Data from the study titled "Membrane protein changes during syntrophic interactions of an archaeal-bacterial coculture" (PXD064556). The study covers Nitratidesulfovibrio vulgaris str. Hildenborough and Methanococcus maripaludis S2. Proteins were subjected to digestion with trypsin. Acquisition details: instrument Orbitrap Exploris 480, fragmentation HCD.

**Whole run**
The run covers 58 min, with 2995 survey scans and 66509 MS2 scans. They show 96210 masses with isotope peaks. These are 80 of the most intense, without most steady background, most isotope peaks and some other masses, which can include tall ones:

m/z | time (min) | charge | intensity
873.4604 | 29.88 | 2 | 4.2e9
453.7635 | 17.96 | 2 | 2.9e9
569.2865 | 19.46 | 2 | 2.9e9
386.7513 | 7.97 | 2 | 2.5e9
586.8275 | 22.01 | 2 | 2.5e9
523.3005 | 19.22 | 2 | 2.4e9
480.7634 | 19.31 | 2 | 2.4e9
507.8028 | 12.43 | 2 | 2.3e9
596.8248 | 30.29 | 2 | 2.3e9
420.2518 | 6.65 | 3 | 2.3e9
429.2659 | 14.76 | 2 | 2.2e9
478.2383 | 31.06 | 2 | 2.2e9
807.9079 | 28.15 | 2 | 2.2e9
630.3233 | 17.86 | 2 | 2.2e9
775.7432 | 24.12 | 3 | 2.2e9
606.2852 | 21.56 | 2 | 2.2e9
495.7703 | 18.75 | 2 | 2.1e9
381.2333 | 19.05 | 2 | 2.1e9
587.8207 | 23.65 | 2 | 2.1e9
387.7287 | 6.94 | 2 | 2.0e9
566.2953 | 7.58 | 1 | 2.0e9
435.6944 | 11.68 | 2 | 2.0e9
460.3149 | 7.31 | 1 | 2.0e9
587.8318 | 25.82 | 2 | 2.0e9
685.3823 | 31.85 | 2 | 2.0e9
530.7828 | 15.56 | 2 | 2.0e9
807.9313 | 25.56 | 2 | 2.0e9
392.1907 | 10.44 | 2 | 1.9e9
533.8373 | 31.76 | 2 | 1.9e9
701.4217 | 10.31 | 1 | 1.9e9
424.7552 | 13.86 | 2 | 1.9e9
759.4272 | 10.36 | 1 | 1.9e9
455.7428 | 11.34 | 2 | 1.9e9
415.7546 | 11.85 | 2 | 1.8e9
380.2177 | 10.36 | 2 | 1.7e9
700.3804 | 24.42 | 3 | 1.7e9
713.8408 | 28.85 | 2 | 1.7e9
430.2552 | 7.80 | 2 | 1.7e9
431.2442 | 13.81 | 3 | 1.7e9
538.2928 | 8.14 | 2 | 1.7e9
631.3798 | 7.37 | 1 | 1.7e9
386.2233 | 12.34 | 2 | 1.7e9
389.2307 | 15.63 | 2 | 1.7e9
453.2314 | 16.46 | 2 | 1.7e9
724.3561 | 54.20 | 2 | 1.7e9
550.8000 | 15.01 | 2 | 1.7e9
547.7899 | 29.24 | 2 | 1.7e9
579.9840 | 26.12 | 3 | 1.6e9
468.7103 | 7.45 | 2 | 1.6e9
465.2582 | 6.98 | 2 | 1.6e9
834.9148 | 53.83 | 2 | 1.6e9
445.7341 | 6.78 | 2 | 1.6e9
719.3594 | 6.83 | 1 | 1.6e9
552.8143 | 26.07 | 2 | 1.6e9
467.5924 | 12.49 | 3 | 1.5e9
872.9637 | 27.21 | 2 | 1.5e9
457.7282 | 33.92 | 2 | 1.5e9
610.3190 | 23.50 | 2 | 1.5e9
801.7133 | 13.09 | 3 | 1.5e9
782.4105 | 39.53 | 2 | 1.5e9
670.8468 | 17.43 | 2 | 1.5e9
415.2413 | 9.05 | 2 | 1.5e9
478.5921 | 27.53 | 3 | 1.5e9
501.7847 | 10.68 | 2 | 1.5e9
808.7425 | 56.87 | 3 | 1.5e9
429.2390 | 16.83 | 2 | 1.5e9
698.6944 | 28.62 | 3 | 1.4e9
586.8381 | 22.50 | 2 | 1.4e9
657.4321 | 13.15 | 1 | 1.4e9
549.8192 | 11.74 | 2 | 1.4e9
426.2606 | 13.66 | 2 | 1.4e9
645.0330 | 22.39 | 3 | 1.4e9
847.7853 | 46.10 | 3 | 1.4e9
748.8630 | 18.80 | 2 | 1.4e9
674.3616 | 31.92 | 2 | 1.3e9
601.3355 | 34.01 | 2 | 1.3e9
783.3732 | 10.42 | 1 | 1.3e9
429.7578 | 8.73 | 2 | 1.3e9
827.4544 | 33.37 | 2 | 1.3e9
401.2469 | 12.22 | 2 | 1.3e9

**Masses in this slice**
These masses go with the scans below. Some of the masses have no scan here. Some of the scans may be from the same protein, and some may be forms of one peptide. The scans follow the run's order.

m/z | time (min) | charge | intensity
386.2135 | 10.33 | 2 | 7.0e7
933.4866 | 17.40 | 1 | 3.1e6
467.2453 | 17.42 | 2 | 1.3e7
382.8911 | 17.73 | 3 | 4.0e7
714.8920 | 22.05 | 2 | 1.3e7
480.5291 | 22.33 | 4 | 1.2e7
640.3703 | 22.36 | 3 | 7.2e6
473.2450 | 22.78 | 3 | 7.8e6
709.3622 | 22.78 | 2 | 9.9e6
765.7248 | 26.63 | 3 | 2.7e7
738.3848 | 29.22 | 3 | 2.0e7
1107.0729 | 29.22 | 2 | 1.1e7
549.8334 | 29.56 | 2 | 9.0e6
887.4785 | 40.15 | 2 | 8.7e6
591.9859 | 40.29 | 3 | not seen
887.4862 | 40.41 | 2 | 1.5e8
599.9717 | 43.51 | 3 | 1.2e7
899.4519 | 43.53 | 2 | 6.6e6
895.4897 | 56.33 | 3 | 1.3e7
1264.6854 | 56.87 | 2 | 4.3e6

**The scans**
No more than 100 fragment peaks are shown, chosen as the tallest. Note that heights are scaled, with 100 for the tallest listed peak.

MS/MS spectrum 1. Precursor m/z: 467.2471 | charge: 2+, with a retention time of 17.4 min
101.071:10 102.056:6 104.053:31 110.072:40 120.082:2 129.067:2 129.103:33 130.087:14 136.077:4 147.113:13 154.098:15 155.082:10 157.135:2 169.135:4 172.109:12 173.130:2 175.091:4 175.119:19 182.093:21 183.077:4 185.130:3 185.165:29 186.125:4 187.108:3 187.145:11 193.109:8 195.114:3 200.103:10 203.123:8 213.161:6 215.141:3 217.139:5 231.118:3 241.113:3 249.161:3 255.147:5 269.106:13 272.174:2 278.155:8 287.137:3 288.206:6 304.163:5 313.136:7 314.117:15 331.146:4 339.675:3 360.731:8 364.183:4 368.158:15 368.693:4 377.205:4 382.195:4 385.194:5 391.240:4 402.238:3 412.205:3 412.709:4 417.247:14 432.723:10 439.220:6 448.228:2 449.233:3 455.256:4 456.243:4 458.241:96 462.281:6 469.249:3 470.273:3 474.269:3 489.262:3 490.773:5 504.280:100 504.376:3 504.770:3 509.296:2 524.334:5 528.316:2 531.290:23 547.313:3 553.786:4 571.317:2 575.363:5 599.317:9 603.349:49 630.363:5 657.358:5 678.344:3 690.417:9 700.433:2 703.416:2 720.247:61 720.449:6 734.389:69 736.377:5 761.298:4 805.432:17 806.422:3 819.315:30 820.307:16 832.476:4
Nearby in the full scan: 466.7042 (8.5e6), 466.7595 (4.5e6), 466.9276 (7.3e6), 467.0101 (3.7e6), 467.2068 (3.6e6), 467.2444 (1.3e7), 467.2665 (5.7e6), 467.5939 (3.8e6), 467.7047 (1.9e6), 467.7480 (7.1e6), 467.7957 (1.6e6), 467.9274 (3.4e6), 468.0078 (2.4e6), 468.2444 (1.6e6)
Fragment annotation:
- y1+ +R, 175.119
- y2+ +E, 304.163
- y3+ +L, 417.247
- y4+ +S, 504.280
- y5+ +V, 603.349
- y6+ +M, 734.389
- y7+ +A, 805.432
- b2+ +QA, 200.103
- b3+ +M, 331.146
- y2-NH3+, 287.137
- b2-H2O+, 182.093
- b2-NH3+, 183.077
- b3-H2O+, 313.136
- b3-NH3+, 314.117
- b4-H2O+, 412.205
- a1+, 101.071
- a2+, 172.109
- parent-H2O++, 458.241
- internal VS, 187.108
- internal MV-CO, 203.123
- internal MV, 231.118
- imm. E, 102.056
- imm. M, 104.053
Candidate sequences: {"QAMVSLER": 0.99}
Apparently also in the isolation window: RLEAEHQIEKVGGELR/4 at m/z 466.76, with y2+ 288.206, b4+ 470.273, y4+ 474.269, y5+ 531.290, b5+ 599.317, y6+ 630.363, b6+ 736.377

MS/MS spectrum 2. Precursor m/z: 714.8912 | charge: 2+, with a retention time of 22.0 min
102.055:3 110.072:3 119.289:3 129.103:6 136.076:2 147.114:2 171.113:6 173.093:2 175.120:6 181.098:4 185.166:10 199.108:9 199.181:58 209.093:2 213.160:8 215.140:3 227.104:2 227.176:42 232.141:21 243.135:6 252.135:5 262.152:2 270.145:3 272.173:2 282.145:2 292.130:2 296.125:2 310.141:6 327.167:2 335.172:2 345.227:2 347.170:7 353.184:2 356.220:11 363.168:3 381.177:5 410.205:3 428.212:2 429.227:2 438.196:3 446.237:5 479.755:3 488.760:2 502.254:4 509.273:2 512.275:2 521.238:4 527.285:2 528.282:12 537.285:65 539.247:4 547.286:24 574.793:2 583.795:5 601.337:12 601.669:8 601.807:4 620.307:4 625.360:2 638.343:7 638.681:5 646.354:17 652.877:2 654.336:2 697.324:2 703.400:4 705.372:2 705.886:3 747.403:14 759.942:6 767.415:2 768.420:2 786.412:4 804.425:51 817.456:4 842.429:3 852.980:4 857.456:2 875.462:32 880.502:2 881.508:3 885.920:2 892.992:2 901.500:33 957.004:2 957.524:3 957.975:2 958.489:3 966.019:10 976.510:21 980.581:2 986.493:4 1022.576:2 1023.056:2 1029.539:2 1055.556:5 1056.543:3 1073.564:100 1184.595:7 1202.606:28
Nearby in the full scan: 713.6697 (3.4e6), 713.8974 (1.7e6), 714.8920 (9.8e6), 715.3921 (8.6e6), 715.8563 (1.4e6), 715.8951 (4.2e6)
Fragment annotation:
- y1+ +R, 175.120
- y2+ +G, 232.141
- y3+ +D, 347.170
- y4+ +V, 446.237
- y5+ +T, 547.286
- y6+ +V, 646.354
- y7+ +T, 747.403
- y8+ +G, 804.425
- y9+ +A, 875.462
- y10+ +T, 976.510
- y10++, 488.760
- y11+ +P, 1073.564
- y11++, 537.285
- y12+ +E, 1202.606
- y12++, 601.807
- b2+ +LI, 227.176
- b3+ +E, 356.220
- b6+ +PTA, 625.360
- y8-H2O+, 786.412
- y9-H2O+, 857.456
- y9-H2O++, 429.227
- y10-H2O++, 479.755
- y11-H2O+, 1055.556
- y11-NH3+, 1056.543
- y11-H2O++, 528.282
- y12-H2O+, 1184.595
- a2+, 199.181
- parent-H2O++, 705.886
- internal PT-CO, 171.113
- internal TA, 173.093
- internal PT-H2O, 181.098
- internal PT, 199.108
- internal EP-H2O, 209.093
- internal IE-CO, 215.140
- internal EP, 227.104
- internal IE, 243.135
- internal PTA-H2O, 252.135
- internal PTA, 270.145
- internal PTAG, 327.167
- internal PTAGT, 428.212
- internal PTAGTV, 527.285
- imm. E, 102.055
Candidate sequences: {"LIEPTAGTVTVDGR": 0.99}

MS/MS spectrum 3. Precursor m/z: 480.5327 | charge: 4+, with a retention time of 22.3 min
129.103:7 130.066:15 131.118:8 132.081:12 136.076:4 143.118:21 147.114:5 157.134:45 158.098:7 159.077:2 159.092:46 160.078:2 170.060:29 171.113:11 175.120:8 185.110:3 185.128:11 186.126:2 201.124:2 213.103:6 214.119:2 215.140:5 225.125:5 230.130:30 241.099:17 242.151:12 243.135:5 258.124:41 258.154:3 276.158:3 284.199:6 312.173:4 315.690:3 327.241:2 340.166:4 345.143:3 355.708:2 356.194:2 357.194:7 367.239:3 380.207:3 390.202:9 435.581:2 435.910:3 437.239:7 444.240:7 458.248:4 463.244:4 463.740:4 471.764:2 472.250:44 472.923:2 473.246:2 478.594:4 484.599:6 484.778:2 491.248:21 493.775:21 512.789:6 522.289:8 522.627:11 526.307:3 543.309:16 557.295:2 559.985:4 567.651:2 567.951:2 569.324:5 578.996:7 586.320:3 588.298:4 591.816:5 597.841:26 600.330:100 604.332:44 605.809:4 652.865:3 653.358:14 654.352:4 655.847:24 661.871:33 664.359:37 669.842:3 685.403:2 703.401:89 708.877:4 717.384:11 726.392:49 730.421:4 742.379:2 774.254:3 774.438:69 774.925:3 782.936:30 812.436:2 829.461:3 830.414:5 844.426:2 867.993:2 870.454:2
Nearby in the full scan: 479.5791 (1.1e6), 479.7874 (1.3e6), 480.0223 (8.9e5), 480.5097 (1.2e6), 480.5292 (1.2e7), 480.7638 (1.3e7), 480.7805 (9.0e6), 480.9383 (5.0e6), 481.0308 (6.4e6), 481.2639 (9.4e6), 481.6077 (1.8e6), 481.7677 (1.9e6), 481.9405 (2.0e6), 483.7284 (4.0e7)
Fragment annotation:
- y1+ +R, 175.120
- y5++, 355.708
- y8++ +GKE, 512.789
- y9++ +L, 569.324
- y10++ +G, 597.841
- y11++ +Q, 661.871
- y12++ +E, 726.392
- y12+++, 484.599
- y13++ +L, 782.936
- y13+++, 522.289
- y14+++ +L, 559.985
- y15++ +G, 867.993
- y15+++, 578.996
- b2+ +AL, 185.128
- b3+ +G, 242.151
- y11-H2O++, 652.865
- y11-NH3++, 653.358
- y12-H2O++, 717.384
- a2+, 157.134
- internal LGL, 284.199
- internal QGLG, 356.194
- y13+++ 13C, 522.627
Candidate sequences: {"ALGLLEQGLGKEEIHRR": 0.90}
Apparently also in the isolation window: WAVLTNEK/2 at m/z 480.76, with y1+ 147.114, b2+ 258.124, y2+ 276.158, b3+ 357.194, y3+ 390.202, y4+ 491.248, y5+ 604.332, y6+ 703.401, y7+ 774.438

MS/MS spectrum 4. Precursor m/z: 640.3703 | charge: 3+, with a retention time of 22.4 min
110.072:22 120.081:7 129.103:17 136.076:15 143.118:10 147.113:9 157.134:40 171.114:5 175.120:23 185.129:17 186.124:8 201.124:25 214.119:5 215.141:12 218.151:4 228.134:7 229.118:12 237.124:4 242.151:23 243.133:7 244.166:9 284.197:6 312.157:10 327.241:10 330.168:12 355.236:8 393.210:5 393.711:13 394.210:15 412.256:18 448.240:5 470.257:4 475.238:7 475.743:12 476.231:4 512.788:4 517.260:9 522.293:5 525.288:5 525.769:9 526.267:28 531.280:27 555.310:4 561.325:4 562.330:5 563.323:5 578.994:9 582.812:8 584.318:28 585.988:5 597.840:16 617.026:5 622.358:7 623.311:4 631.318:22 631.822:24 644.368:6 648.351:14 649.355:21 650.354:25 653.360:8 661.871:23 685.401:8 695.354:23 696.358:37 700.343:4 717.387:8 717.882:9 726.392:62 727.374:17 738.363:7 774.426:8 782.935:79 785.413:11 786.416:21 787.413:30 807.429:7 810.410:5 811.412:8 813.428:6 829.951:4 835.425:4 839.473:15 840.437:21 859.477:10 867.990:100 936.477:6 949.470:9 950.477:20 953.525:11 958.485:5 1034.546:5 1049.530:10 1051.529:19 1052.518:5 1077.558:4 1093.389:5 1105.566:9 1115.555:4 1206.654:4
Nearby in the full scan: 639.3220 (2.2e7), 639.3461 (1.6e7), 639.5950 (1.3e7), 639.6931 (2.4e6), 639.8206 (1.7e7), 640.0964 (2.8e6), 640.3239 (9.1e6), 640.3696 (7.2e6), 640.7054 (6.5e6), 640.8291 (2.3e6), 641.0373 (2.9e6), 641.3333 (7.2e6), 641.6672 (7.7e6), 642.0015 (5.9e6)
The same neutral mass as scan 3, at another charge and at about the same time. Recurring here: that scan's y1+, y8++, y10++, y11++, y12++, y13++, y15++ and y15+++.
Fragment annotation:
- y1+ +R, 175.120
- y8++, 512.788
- y10++ +GL, 597.840
- y11++ +Q, 661.871
- y12++ +E, 726.392
- y13++ +L, 782.935
- y14++ +L, 839.473
- y15++ +G, 867.990
- y15+++, 578.994
- b2+ +AL, 185.129
- b3+ +G, 242.151
- b4+ +L, 355.236
- y11-NH3++, 653.360
- y12-H2O++, 717.387
- y13-NH3++, 774.426
- y15-NH3++, 859.477
- a2+, 157.134
- a4+, 327.241
- internal GLG, 228.134
- internal LGL, 284.197
- imm. H, 110.072
Candidate sequences: {"ALGLLEQGLGKEEIHRR": 0.99}
Apparently also in the isolation window: LESEEKTAGGLYIPDTAK/3 at m/z 641.33, with y1+ 147.113, y2+ 218.151, b2+ 243.133, b3+ 330.168, y5+ 531.280, y6+ 644.368, y7+ 807.429

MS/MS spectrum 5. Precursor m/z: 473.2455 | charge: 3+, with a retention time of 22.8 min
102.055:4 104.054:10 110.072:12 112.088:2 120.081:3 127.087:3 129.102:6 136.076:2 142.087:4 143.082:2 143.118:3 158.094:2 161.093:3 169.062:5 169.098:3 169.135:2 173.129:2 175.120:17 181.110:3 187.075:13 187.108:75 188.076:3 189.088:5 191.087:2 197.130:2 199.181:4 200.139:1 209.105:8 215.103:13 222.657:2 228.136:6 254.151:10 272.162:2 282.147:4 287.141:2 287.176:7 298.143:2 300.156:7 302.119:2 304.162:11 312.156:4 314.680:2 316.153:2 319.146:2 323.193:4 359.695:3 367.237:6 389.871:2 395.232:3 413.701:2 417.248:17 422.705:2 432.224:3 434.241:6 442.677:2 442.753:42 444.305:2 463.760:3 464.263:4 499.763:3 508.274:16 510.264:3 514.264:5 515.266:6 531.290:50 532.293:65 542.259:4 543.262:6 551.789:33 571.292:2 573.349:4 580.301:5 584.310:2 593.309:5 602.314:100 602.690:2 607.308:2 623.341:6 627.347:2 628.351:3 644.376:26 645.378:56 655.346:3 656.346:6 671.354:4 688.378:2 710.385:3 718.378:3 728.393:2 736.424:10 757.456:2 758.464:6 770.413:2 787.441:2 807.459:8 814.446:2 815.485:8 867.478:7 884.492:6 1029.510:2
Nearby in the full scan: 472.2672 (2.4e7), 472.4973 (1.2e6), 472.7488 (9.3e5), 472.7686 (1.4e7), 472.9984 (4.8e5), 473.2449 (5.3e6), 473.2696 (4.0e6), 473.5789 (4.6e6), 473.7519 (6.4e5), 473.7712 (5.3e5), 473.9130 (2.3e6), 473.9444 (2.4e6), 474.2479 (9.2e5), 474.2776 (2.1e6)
Fragment annotation:
- y1+ +R, 175.120
- y3+ +LR, 444.305
- y3++, 222.657
- y4+ +E, 573.349
- y4++, 287.176
- y5+ +D, 688.378
- y6+ +V, 787.441
- y7+ +P, 884.492
- y7++, 442.753
- y8++ +M, 508.274
- y9++ +S, 551.789
- y10++ +T, 602.314
- b2+ +DV, 215.103
- b3+ +T, 316.153
- y1-NH3+, 158.094
- y5-NH3+, 671.354
- y6-NH3+, 770.413
- y7-NH3+, 867.478
- y7-NH3++, 434.241
- y8-NH3++, 499.763
- y10-H2O++, 593.309
- b3-H2O+, 298.143
- a2+, 187.108
- internal TS-CO, 161.093
- internal PV-CO, 169.135
- internal TS, 189.088
- internal PV, 197.130
- internal PVD, 312.156
- internal DELR, 514.264
- internal PVDELR, 710.385
- imm. E, 102.055
- imm. M, 104.054
- imm. R-NH3, 112.088
Candidate sequences: {"DVTSMPVDELRR": 0.99}
Apparently also in the isolation window: EGIINIER/2 at m/z 472.27, with b3+ 300.156, y2+ 304.162, y3+ 417.248, y4+ 531.290, y5+ 644.376, y6+ 757.456

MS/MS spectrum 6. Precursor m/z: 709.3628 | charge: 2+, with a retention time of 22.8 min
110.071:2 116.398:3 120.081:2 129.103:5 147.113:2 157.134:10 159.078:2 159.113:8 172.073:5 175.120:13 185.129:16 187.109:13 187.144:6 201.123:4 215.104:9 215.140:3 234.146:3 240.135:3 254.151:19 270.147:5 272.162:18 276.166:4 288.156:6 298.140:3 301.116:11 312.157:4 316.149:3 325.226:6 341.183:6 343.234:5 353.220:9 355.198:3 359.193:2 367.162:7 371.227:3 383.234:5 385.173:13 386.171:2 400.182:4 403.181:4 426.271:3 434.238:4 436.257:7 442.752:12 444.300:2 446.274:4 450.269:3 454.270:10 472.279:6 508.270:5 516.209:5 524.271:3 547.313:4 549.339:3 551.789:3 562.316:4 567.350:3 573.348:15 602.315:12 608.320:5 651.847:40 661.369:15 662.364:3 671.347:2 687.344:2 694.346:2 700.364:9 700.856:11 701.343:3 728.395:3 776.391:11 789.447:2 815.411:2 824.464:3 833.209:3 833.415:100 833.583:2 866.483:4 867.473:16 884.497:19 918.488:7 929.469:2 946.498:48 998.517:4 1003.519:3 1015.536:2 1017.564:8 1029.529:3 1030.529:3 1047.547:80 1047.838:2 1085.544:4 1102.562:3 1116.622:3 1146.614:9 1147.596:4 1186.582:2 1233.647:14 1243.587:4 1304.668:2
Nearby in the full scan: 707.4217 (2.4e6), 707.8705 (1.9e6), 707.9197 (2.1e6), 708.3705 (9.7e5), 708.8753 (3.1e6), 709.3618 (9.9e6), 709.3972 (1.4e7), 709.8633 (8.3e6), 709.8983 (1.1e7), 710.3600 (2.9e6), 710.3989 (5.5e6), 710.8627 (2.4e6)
The same neutral mass as scan 5, at another charge and at about the same time. Shared peaks include that scan's y1+, y3+, y4+, y7+, y7++, y8++, y9++ and y10++.
Fragment annotation:
- y1+ +R, 175.120
- y3+ +LR, 444.300
- y4+ +E, 573.348
- y7+ +PVD, 884.497
- y7++, 442.752
- y8+ +M, 1015.536
- y8++, 508.270
- y9+ +S, 1102.562
- y9++, 551.789
- y10++ +T, 602.315
- y11++ +V, 651.847
- b2+ +DV, 215.104
- b3+ +T, 316.149
- b4+ +S, 403.181
- b11+, 1243.587
- y5-NH3+, 671.347
- y7-H2O+, 866.483
- y7-NH3+, 867.473
- y7-NH3++, 434.238
- y8-NH3+, 998.517
- y9-NH3+, 1085.544
- y10-NH3+, 1186.582
- b3-H2O+, 298.140
- b4-H2O+, 385.173
- b5-H2O+, 516.209
- a2+, 187.109
- a3+, 288.156
- parent-H2O++, 700.364
- parent-NH3++, 700.856
- internal PVD, 312.157
Candidate sequences: {"DVTSMPVDELRR": 0.99}
Apparently also in the isolation window: NGEVVEQVTGAVSK/2 at m/z 708.87, with y1+ 147.113, b2+ 172.073, y2+ 234.146, b3+ 301.116, b4+ 400.182, y6+ 562.316, y8+ 789.447, y9+ 918.488, y10+ 1017.564, y11+ 1116.622

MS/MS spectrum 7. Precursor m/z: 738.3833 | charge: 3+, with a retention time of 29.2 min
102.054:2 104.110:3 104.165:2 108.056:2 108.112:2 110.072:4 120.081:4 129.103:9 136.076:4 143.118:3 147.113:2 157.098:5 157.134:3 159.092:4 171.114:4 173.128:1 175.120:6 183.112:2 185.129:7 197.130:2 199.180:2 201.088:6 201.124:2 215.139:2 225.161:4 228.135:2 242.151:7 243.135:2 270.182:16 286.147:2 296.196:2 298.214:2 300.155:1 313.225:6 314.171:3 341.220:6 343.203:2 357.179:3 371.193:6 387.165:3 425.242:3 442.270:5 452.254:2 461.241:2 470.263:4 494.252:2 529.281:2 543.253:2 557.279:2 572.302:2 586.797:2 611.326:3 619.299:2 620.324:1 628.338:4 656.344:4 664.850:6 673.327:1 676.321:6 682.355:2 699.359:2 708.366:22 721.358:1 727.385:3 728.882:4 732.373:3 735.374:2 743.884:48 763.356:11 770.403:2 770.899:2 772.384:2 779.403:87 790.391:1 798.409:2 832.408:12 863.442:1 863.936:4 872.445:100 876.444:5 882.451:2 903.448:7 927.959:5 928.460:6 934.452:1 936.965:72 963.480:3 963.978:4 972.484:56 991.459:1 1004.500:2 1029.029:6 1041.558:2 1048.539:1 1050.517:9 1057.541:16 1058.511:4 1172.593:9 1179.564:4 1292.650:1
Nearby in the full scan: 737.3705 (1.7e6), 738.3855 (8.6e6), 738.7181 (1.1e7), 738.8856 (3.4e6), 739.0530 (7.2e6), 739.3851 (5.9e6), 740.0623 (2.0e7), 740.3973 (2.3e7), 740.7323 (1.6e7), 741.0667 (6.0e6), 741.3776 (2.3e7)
Fragment annotation:
- y1+ +R, 175.120
- y5+, 619.299
- y6+ +G, 676.321
- y7+ +S, 763.356
- y8+ +L, 876.444
- y9+ +Q, 1004.500
- y11+ +PA, 1172.593
- y11++, 586.797
- y12++ +R, 664.850
- y13++ +S, 708.366
- y14++ +A, 743.884
- y15++ +A, 779.403
- y16++ +W, 872.445
- y17++ +E, 936.965
- y18++ +A, 972.484
- y19++ +L, 1029.029
- y20++ +G, 1057.541
- b2+ +VG, 157.098
- b3+ +L, 270.182
- b4+ +A, 341.220
- b5+ +E, 470.263
- b6+ +W, 656.344
- b7+ +A, 727.385
- b10+ +ASR, 1041.558
- y10-NH3+, 1058.511
- y13-H2O++, 699.359
- y14-NH3++, 735.374
- y15-H2O++, 770.403
- y16-H2O++, 863.442
- y16-NH3++, 863.936
- y17-H2O++, 927.959
- y17-NH3++, 928.460
- y18-H2O++, 963.480
- y18-NH3++, 963.978
- y20-H2O++, 1048.539
- b5-H2O+, 452.254
- a2+, 129.103
- a4+, 313.225
- a5+, 442.270
- parent-H2O+++, 732.373
- internal GL-CO, 143.118
- internal LA-CO, 157.134
- internal GL, 171.114
- internal LS-CO, 173.128
- internal LS-H2O, 183.112
- internal LA, 185.129
- internal AE, 201.088
- internal LS, 201.124
- internal QL, 242.151
- internal LAE, 314.171
- internal GLAE, 371.193
- internal AEW, 387.165
- imm. E, 102.054
- imm. W, 159.092
- y15-H2O++ 13C, 770.899
Candidate sequences: {"VGLAEWAASRPAQLSGGMQQR": 0.99}

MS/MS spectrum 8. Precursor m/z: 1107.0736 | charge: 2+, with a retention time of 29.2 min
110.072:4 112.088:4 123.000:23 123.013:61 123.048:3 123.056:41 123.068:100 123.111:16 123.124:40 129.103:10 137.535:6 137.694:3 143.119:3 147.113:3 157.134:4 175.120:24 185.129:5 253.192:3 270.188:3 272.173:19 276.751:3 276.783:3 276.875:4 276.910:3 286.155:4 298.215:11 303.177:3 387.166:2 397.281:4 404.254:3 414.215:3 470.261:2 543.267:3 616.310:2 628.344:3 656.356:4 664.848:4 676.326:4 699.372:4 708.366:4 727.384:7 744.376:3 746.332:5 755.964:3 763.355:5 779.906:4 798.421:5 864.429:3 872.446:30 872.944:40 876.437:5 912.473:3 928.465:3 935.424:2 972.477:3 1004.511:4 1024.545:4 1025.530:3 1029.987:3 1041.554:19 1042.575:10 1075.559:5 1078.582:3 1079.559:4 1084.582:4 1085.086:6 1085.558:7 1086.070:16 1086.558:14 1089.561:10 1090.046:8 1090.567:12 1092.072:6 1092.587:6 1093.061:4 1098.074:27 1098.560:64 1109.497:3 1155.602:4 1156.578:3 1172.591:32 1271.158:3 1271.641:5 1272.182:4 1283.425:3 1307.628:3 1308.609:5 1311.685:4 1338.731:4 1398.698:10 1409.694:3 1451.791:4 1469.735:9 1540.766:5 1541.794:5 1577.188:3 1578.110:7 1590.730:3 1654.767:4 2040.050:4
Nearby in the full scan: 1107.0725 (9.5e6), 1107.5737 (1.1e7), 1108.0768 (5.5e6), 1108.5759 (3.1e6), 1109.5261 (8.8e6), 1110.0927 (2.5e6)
Same neutral mass as scan 7, at another charge and at about the same time. Shared peaks include scan 7's y7+, y8+, y9+, y11+, y12++, y13++, y16++ and y18++.
Fragment annotation:
- y1+ +R, 175.120
- y2+ +Q, 303.177
- y6+, 676.326
- y7+ +S, 763.355
- y8+ +L, 876.437
- y9+ +Q, 1004.511
- y11+ +PA, 1172.591
- y12++ +R, 664.848
- y13++ +S, 708.366
- y16++ +WAA, 872.446
- y18++ +AE, 972.477
- b5+, 470.261
- b7+ +WA, 727.384
- b8+ +A, 798.421
- b10+ +SR, 1041.554
- y2-NH3+, 286.155
- y3-NH3+, 414.215
- y7-NH3+, 746.332
- y12-NH3+, 1311.685
- y13-NH3+, 1398.698
- y14-NH3+, 1469.735
- y15-NH3+, 1540.766
- y17-NH3++, 928.465
- a2+, 129.103
- parent-H2O++, 1098.074
- parent-NH3++, 1098.560
- internal AEW, 387.166
- imm. R-NH3, 112.088
- y16++ 13C, 872.944
Candidate sequences: {"VGLAEWAASRPAQLSGGMQQR": 0.99}

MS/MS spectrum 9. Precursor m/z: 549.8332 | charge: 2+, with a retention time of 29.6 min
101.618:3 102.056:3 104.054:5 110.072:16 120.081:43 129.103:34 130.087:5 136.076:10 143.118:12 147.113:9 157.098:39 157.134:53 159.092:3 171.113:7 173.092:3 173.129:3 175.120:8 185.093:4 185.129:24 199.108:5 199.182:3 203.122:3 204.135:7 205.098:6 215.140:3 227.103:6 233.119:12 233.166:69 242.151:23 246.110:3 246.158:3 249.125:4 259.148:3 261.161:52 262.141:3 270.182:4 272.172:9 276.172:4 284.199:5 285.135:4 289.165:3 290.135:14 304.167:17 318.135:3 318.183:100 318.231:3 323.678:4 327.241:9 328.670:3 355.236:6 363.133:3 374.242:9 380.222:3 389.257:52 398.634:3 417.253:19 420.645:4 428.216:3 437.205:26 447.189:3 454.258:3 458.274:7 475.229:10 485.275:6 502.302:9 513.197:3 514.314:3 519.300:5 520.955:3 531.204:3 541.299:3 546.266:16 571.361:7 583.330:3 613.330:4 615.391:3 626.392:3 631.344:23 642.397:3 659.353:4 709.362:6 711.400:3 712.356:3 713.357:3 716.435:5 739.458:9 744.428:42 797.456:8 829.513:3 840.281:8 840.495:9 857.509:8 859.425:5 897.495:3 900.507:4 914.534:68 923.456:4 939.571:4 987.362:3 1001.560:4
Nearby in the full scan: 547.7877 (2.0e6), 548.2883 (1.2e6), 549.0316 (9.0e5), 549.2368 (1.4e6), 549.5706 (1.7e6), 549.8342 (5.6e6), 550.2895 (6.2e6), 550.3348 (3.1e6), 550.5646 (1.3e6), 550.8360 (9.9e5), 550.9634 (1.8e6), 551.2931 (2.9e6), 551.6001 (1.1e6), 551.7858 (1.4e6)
Against scan 4, the neutral mass is about 820.44 Da lighter. The peaks in common include that scan's b2+, b3+ and b4+.
Fragment annotation:
- y1+ +K, 147.113
- y2+ +G, 204.135
- y4+ +GL, 374.242
- y5+ +Q, 502.302
- y6+ +E, 631.344
- y7+ +L, 744.428
- y8+ +L, 857.509
- y9+ +G, 914.534
- y10++ +L, 514.314
- b2+ +AL, 185.129
- b3+ +G, 242.151
- b4+ +L, 355.236
- y1-H2O+, 129.103
- y1-NH3+, 130.087
- y5-NH3+, 485.275
- y6-H2O+, 613.330
- a2+, 157.134
- a4+, 327.241
- internal LGL, 284.199
- internal LEQG, 428.216
- imm. E, 102.056
Candidate sequences: {"ALGLLEQGLGK": 0.98}
Apparently also in the isolation window: RSTILPEMVGLTFAVHNGKK/4 at m/z 550.31, with b4+ 458.274, b5+ 571.361, y5+ 583.330, b7+ 797.456, y8+ 900.507, y9+ 1001.560

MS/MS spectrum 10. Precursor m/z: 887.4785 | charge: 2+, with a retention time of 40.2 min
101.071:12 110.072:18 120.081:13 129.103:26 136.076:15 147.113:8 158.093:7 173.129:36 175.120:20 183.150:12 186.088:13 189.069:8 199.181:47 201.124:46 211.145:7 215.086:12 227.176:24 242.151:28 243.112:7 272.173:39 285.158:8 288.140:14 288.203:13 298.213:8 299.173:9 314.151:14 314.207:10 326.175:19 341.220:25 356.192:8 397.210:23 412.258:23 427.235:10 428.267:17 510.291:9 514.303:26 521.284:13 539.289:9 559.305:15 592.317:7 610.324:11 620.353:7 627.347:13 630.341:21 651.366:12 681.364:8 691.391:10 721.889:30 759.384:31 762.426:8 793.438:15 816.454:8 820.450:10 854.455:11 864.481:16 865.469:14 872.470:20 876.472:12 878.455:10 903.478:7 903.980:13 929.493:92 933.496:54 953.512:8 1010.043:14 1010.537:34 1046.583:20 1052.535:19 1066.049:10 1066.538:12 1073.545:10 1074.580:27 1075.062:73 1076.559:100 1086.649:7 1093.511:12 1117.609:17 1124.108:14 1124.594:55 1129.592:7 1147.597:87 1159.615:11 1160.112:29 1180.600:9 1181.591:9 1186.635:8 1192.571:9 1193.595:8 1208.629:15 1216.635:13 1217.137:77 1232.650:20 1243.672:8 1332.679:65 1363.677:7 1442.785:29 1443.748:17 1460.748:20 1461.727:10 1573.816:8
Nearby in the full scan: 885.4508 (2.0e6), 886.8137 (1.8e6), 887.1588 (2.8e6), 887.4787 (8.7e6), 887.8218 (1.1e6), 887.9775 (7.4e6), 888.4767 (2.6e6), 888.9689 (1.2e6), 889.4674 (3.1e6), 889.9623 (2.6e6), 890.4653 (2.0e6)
Fragment annotation:
- y1+ +R, 175.120
- y2+ +P, 272.173
- y4+ +GV, 428.267
- y5+ +M, 559.305
- y6+ +A, 630.341
- y7+ +E, 759.384
- y8+ +L, 872.470
- y9+ +G, 929.493
- y10+ +F, 1076.559
- y11+ +A, 1147.597
- y13+ +NA, 1332.679
- y14+ +Q, 1460.748
- y15+ +L, 1573.816
- b2+ +TV, 201.124
- b3+ +L, 314.207
- b6+ +QNA, 627.347
- y1-NH3+, 158.093
- y8-H2O+, 854.455
- y11-H2O+, 1129.592
- b5-NH3+, 539.289
- b6-NH3+, 610.324
- b7-NH3+, 681.364
- a2+, 173.129
- internal MGV, 288.140
- internal LQN, 356.192
- imm. Q, 101.071
- imm. F, 120.081
Candidate sequences: {"TVLQNAAFGLEAMGVPR": 0.99}
Apparently also in the isolation window: LINAVENVVREQLQGMAAAHPELR/3 at m/z 886.82, with b2+ 227.176, y2+ 288.203, b3+ 341.220, b4+ 412.258, y4+ 514.303, y7+ 793.438, y10+ 1052.535, y11+ 1180.600

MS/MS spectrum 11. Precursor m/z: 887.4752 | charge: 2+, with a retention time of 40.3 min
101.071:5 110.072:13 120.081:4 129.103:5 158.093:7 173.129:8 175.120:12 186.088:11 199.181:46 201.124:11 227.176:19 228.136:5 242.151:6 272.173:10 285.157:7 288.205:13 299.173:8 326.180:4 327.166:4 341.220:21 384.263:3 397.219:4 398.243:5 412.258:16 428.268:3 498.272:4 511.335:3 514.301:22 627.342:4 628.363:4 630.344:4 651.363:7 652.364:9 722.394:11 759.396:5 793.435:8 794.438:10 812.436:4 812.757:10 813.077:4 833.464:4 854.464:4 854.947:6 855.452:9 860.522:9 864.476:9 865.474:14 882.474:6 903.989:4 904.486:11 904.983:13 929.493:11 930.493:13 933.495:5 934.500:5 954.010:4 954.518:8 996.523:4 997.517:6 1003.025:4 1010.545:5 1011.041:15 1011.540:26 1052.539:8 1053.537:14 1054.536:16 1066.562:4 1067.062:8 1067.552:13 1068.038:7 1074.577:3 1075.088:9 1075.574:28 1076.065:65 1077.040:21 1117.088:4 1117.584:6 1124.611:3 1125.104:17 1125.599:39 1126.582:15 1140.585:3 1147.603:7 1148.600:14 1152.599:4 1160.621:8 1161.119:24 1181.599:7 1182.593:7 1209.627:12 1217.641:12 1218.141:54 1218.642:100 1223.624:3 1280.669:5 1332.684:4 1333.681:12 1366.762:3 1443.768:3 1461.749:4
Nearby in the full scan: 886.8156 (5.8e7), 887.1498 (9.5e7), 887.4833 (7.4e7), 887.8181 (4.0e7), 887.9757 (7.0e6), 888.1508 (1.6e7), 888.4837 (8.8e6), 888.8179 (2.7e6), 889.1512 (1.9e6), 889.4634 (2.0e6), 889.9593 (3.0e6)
Same precursor as scan 10 and at about the same time. Shared peaks include that scan's y1+, y2+, y4+, y6+, y7+, y9+, y11+ and y13+.
Fragment annotation:
- y1+ +R, 175.120
- y2+ +P, 272.173
- y4+ +GV, 428.268
- y6+ +AM, 630.344
- y7+ +E, 759.396
- y9+ +GL, 929.493
- y11+ +AF, 1147.603
- y12+ +A, 1218.642
- y13+ +N, 1332.684
- b2+ +TV, 201.124
- b6+, 627.342
- y1-NH3+, 158.093
- y8-H2O+, 854.464
- y8-NH3+, 855.452
- b11-H2O+, 1126.582
- a2+, 173.129
- imm. Q, 101.071
- imm. F, 120.081
Candidate sequences: {"TVLQNAAFGLEAMGVPR": 0.99}
Apparently also in the isolation window: LINAVENVVREQLQGMAAAHPELR/3 at m/z 886.82, with b2+ 227.176, y2+ 288.205, b3+ 341.220, b4+ 412.258, y4+ 514.301, y5+ 651.363, y7+ 793.435, y8+ 864.476, y10+ 1052.539

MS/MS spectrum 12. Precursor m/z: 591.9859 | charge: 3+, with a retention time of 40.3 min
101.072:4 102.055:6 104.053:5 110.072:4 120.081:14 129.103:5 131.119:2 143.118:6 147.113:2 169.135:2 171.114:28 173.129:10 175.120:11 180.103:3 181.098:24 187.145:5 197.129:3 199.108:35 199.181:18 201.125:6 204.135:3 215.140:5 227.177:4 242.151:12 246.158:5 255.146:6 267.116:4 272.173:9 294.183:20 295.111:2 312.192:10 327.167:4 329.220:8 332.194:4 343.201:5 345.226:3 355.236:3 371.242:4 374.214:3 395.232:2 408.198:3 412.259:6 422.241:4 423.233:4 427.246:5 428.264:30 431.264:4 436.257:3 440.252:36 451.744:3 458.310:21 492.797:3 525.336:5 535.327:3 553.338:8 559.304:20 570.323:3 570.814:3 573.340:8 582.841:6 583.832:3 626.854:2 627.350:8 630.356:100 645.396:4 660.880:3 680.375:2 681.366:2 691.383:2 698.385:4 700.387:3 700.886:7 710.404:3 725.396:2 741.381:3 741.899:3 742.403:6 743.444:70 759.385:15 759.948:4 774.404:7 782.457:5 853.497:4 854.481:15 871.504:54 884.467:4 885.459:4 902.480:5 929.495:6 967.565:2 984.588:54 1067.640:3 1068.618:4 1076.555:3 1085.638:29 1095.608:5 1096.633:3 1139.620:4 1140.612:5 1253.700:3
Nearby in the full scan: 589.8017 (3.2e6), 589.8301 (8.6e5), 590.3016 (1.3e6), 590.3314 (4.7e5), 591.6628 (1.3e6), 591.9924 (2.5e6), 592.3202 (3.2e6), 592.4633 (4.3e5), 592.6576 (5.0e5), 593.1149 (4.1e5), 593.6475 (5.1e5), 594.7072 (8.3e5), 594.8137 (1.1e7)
The same neutral mass as scan 11, at another charge and at about the same time. Shared peaks include scan 11's b2+, b6+, y1+, y2+, y4+, y7+ and y9+.
Fragment annotation:
- y1+ +R, 175.120
- y2+ +P, 272.173
- y3+ +V, 371.242
- y4+ +G, 428.264
- y5+ +M, 559.304
- y7+ +EA, 759.385
- y9+ +GL, 929.495
- y10+ +F, 1076.555
- b2+ +TV, 201.125
- b6+, 627.350
- b7+ +A, 698.385
- b9+ +FG, 902.480
- y2-NH3+, 255.146
- y7-H2O+, 741.381
- b7-H2O+, 680.375
- b7-NH3+, 681.366
- b9-H2O+, 884.467
- b9-NH3+, 885.459
- a2+, 173.129
- imm. Q, 101.072
- imm. E, 102.055
- imm. M, 104.053
- imm. F, 120.081
Candidate sequences: {"TVLQNAAFGLEAMGVPR": 0.99}

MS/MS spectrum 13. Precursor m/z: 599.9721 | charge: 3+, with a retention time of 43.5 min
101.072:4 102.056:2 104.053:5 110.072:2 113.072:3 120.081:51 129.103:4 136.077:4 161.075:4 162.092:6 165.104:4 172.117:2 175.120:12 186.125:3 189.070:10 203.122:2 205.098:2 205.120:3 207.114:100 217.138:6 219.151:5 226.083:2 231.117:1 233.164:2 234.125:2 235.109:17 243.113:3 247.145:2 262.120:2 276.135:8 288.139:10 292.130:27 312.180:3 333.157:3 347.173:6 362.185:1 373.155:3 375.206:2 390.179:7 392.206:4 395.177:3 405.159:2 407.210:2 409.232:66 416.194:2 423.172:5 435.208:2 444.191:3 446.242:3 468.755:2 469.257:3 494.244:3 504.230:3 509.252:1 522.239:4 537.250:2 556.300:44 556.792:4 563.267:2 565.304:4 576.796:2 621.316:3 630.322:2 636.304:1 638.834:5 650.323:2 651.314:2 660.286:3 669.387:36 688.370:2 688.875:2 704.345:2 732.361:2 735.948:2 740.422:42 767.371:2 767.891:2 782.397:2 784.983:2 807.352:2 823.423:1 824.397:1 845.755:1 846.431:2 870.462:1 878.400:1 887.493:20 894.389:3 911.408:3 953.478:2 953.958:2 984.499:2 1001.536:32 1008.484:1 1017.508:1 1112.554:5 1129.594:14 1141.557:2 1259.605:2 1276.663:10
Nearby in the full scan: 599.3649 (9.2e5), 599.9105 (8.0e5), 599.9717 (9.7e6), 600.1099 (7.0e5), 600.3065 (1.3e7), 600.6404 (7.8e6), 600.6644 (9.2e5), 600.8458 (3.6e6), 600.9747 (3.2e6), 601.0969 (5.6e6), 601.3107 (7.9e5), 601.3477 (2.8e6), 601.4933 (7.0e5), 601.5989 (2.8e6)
Fragment annotation:
- y1+ +R, 175.120
- y2+ +H, 312.180
- y3+ +P, 409.232
- y3++, 205.120
- y4+ +F, 556.300
- y5+ +L, 669.387
- y6+ +A, 740.422
- y7+ +F, 887.493
- y8+ +N, 1001.536
- y9+ +Q, 1129.594
- y9++, 565.304
- y10+ +F, 1276.663
- y10++, 638.834
- y11++ +V, 688.370
- y13++ +GM, 782.397
- b2+ +SF, 235.109
- b3+ +G, 292.130
- b4+ +M, 423.172
- b5+ +V, 522.239
- b8+ +FQN, 911.408
- y3-NH3+, 392.206
- y7-NH3+, 870.462
- y8-NH3+, 984.499
- y9-NH3++, 556.792
- y10-NH3++, 630.322
- b4-H2O+, 405.159
- b5-H2O+, 504.230
- b8-NH3+, 894.389
- a2+, 207.114
- a4+, 395.177
- a5+, 494.244
- internal GM-CO, 161.075
- internal GM, 189.070
- internal MV-CO, 203.122
- internal FG, 205.098
- internal VF-CO, 219.151
- internal MV, 231.117
- internal NF-CO, 234.125
- internal VF, 247.145
- internal NF, 262.120
- internal FQ, 276.135
- internal GMV, 288.139
- internal NFA, 333.157
- internal VFQ, 375.206
- internal FQN, 390.179
- internal FGMV, 435.208
- internal NFAL, 446.242
- internal FQNF, 537.250
- imm. Q, 101.072
- imm. M, 104.053
- imm. H, 110.072
- imm. F, 120.081
- y11++ 13C, 688.875
Candidate sequences: {"SFGMVFQNFALFPHR": 0.99}

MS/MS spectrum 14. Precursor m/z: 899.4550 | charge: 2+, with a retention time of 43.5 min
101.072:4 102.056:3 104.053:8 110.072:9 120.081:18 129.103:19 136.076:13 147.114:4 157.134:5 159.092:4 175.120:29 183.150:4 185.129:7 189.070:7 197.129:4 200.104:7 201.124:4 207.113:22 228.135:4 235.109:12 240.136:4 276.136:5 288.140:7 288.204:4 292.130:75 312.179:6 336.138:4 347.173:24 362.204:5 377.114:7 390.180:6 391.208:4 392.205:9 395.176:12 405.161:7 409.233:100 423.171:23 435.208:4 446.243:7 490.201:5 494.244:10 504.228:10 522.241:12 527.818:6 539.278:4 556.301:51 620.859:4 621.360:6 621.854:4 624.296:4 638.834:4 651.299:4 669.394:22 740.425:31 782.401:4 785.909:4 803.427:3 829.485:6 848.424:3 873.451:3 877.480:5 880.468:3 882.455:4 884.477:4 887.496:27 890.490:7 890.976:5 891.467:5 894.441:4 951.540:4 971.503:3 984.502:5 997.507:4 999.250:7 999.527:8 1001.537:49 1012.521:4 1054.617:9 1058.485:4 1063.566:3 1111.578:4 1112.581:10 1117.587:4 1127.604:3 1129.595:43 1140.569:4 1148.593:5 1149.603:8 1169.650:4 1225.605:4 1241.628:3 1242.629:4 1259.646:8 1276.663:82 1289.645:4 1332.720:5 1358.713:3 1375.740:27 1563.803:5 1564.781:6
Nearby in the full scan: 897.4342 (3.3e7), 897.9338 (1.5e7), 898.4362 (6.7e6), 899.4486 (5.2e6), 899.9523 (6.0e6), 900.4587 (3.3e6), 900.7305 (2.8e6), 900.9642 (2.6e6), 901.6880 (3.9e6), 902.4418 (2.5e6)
Same neutral mass as scan 13, at another charge and at about the same time. Recurring here: that scan's y4+, y6+, y7+, y8+, y9+, y10+, y10++ and y13++.
Fragment annotation:
- y1+ +R, 175.120
- y2+ +H, 312.179
- y3+ +P, 409.233
- y4+ +F, 556.301
- y6+ +AL, 740.425
- y7+ +F, 887.496
- y8+ +N, 1001.537
- y9+ +Q, 1129.595
- y10+ +F, 1276.663
- y10++, 638.834
- y11+ +V, 1375.740
- y13+ +GM, 1563.803
- y13++, 782.401
- b2+ +SF, 235.109
- b3+ +G, 292.130
- b4+ +M, 423.171
- b5+ +V, 522.241
- b9+, 1058.485
- y3-NH3+, 392.205
- y4-NH3+, 539.278
- y8-NH3+, 984.502
- y10-NH3+, 1259.646
- y11-NH3+, 1358.713
- b4-H2O+, 405.161
- b5-H2O+, 504.228
- b6-H2O+, 651.299
- a2+, 207.113
- a4+, 395.176
- a5+, 494.244
- internal AL-CO, 157.134
- internal AL, 185.129
- internal GM, 189.070
- internal FQ, 276.136
- internal GMV, 288.140
- internal FGM, 336.138
- internal FQN, 390.180
- internal FGMV, 435.208
- internal NFAL, 446.243
- imm. Q, 101.072
- imm. M, 104.053
- imm. H, 110.072
- imm. F, 120.081
Candidate sequences: {"SFGMVFQNFALFPHR": 0.99}

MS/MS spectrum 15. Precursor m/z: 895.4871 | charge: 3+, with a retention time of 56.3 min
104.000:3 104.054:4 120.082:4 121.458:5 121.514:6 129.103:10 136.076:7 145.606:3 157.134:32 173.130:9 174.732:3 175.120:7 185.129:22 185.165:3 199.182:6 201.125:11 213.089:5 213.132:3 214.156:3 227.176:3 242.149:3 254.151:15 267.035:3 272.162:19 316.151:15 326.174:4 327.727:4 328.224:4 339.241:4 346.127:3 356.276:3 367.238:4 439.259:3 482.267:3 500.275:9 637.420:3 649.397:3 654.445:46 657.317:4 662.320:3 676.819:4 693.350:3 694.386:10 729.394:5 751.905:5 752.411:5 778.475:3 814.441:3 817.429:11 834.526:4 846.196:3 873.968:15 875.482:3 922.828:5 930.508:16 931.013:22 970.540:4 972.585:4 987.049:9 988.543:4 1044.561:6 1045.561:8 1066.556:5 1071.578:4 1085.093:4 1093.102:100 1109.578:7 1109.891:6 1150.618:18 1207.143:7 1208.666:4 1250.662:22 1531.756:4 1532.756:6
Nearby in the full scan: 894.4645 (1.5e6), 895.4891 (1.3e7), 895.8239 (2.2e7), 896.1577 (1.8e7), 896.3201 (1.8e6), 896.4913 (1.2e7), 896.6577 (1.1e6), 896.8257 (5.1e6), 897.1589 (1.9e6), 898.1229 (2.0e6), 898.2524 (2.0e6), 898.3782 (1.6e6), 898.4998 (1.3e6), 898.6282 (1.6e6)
Fragment annotation:
- y1+ +R, 175.120
- y5+, 654.445
- y5++, 327.727
- y12++, 694.386
- y13++ +D, 751.905
- y14++ +M, 817.429
- y15++ +L, 873.968
- y16++ +L, 930.508
- y17++ +I, 987.049
- y18++ +D, 1044.561
- y19++ +P, 1093.102
- y20++ +D, 1150.618
- y21++ +L, 1207.143
- y22++ +S, 1250.662
- b2+ +AL, 185.129
- b3+ +S, 272.162
- b5+ +LD, 500.275
- y5-NH3+, 637.420
- b3-H2O+, 254.151
- b4-H2O+, 367.238
- b5-H2O+, 482.267
- a2+, 157.134
- internal LS-CO, 173.130
- internal IL-CO, 199.182
- internal LS, 201.125
- internal DP, 213.089
- internal IL, 227.176
- internal SLD, 316.151
- internal LDP, 326.174
- internal PDIL, 439.259
- imm. M, 104.054
- imm. F, 120.082
- y13++ 13C, 752.411
- y16++ 13C, 931.013
Candidate sequences: {"ALSLDPDILLMDEAFSALDPLIRR": 0.99}

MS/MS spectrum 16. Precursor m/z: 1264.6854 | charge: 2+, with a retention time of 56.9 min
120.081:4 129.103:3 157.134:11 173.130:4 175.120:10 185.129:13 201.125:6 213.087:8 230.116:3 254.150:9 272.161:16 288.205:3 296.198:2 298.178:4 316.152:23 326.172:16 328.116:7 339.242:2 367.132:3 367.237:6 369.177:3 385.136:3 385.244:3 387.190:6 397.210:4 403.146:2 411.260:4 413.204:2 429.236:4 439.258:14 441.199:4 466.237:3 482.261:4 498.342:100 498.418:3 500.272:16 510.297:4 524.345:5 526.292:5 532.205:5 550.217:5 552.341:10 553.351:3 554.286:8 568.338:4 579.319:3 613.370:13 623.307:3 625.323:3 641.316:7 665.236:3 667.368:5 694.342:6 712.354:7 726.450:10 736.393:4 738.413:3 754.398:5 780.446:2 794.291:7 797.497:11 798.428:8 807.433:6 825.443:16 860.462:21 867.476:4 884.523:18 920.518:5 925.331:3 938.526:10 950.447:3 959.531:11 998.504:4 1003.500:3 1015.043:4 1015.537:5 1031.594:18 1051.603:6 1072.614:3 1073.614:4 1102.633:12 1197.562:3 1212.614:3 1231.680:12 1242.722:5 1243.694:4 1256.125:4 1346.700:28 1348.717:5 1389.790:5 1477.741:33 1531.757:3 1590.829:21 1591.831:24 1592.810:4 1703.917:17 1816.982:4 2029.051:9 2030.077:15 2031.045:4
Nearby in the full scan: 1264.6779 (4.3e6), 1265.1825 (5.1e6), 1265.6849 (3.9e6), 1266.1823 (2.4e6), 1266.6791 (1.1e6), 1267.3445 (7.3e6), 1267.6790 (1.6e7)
Compared with scan 15, the neutral mass is about 156.08 Da lighter. Shared peaks include scan 15's b2+, b3+, b5+ and y1+. Moved by the same mass, divided by the ion's charge: scan 15's y19++ to 1015.043 (y18++ here).
Fragment annotation:
- y1+ +R, 175.120
- y2+ +I, 288.205
- y4+ +PL, 498.342
- y5+ +D, 613.370
- y6+ +L, 726.450
- y7+ +A, 797.497
- y8+ +S, 884.523
- y9+ +F, 1031.594
- y10+ +A, 1102.633
- y11+ +E, 1231.680
- y12+ +D, 1346.700
- y13+ +M, 1477.741
- y14+ +L, 1590.829
- y15+ +L, 1703.917
- y16+ +I, 1816.982
- y18+ +PD, 2029.051
- y18++, 1015.043
- b2+ +AL, 185.129
- b3+ +S, 272.161
- b4+ +L, 385.244
- b5+ +D, 500.272
- b7+ +PD, 712.354
- b8+ +I, 825.443
- b9+ +L, 938.526
- b10+ +L, 1051.603
- b3-H2O+, 254.150
- b4-H2O+, 367.237
- b5-H2O+, 482.261
- b6-H2O+, 579.319
- b7-H2O+, 694.342
- b8-H2O+, 807.433
- b9-H2O+, 920.518
- a2+, 157.134
- internal LS-CO, 173.130
- internal LS, 201.125
- internal DP, 213.087
- internal SLD, 316.152
- internal LDP, 326.172
- internal DPD, 328.116
- internal SALD, 387.190
- internal ALDP, 397.210
- internal SLDP, 413.204
- internal LSLD, 429.236
- internal PDIL, 439.258
- internal LDPD, 441.199
- internal PDILL, 552.341
- imm. F, 120.081
- y18++ 13C, 1015.537
- y14+ 13C, 1591.831
Candidate sequences: {"ALSLDPDILLMDEAFSALDPLIR": 0.90}

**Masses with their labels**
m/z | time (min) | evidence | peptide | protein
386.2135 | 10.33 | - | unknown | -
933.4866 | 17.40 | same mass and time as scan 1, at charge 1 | QAMVSLER | Glycine/betaine/L-proline ABC transporter, ATP binding protein (Q729Q1)
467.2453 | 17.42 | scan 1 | QAMVSLER | Glycine/betaine/L-proline ABC transporter, ATP binding protein (Q729Q1)
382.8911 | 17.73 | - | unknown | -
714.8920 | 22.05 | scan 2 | LIEPTAGTVTVDGR | Glycine/betaine/L-proline ABC transporter, ATP binding protein (Q729Q1)
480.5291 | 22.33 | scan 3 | ALGLLEQGLGKEEIHRR | Glycine/betaine/L-proline ABC transporter, ATP binding protein (Q729Q1)
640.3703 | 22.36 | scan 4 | ALGLLEQGLGKEEIHRR | Glycine/betaine/L-proline ABC transporter, ATP binding protein (Q729Q1)
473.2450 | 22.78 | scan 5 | DVTSMPVDELRR | Glycine/betaine/L-proline ABC transporter, ATP binding protein (Q729Q1)
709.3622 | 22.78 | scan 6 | DVTSMPVDELRR | Glycine/betaine/L-proline ABC transporter, ATP binding protein (Q729Q1)
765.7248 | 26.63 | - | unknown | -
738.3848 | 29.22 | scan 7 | VGLAEWAASRPAQLSGGMQQR | Glycine/betaine/L-proline ABC transporter, ATP binding protein (Q729Q1)
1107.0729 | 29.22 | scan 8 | VGLAEWAASRPAQLSGGMQQR | Glycine/betaine/L-proline ABC transporter, ATP binding protein (Q729Q1)
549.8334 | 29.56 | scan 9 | ALGLLEQGLGK | Glycine/betaine/L-proline ABC transporter, ATP binding protein (Q729Q1)
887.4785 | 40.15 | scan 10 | TVLQNAAFGLEAMGVPR | Glycine/betaine/L-proline ABC transporter, ATP binding protein (Q729Q1)
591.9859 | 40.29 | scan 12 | TVLQNAAFGLEAMGVPR | Glycine/betaine/L-proline ABC transporter, ATP binding protein (Q729Q1)
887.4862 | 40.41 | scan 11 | TVLQNAAFGLEAMGVPR | Glycine/betaine/L-proline ABC transporter, ATP binding protein (Q729Q1)
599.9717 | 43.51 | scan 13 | SFGMVFQNFALFPHR | Glycine/betaine/L-proline ABC transporter, ATP binding protein (Q729Q1)
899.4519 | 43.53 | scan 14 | SFGMVFQNFALFPHR | Glycine/betaine/L-proline ABC transporter, ATP binding protein (Q729Q1)
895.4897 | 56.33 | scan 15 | ALSLDPDILLMDEAFSALDPLIRR | Glycine/betaine/L-proline ABC transporter, ATP binding protein (Q729Q1)
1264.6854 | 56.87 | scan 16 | ALSLDPDILLMDEAFSALDPLIR | Glycine/betaine/L-proline ABC transporter, ATP binding protein (Q729Q1)

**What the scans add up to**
- Scans 1, 2, 3, 4, 5, 6, 7, 8, 9, 10, 11, 12, 13, 14, 15 and 16: 10 peptides of Glycine/betaine/L-proline ABC transporter, ATP binding protein (DVU_2299, Q729Q1, Nitratidesulfovibrio vulgaris). These scans cover residues 20-36, 76-101, 106-137, 143-171 and 177-200 of its 397 residues.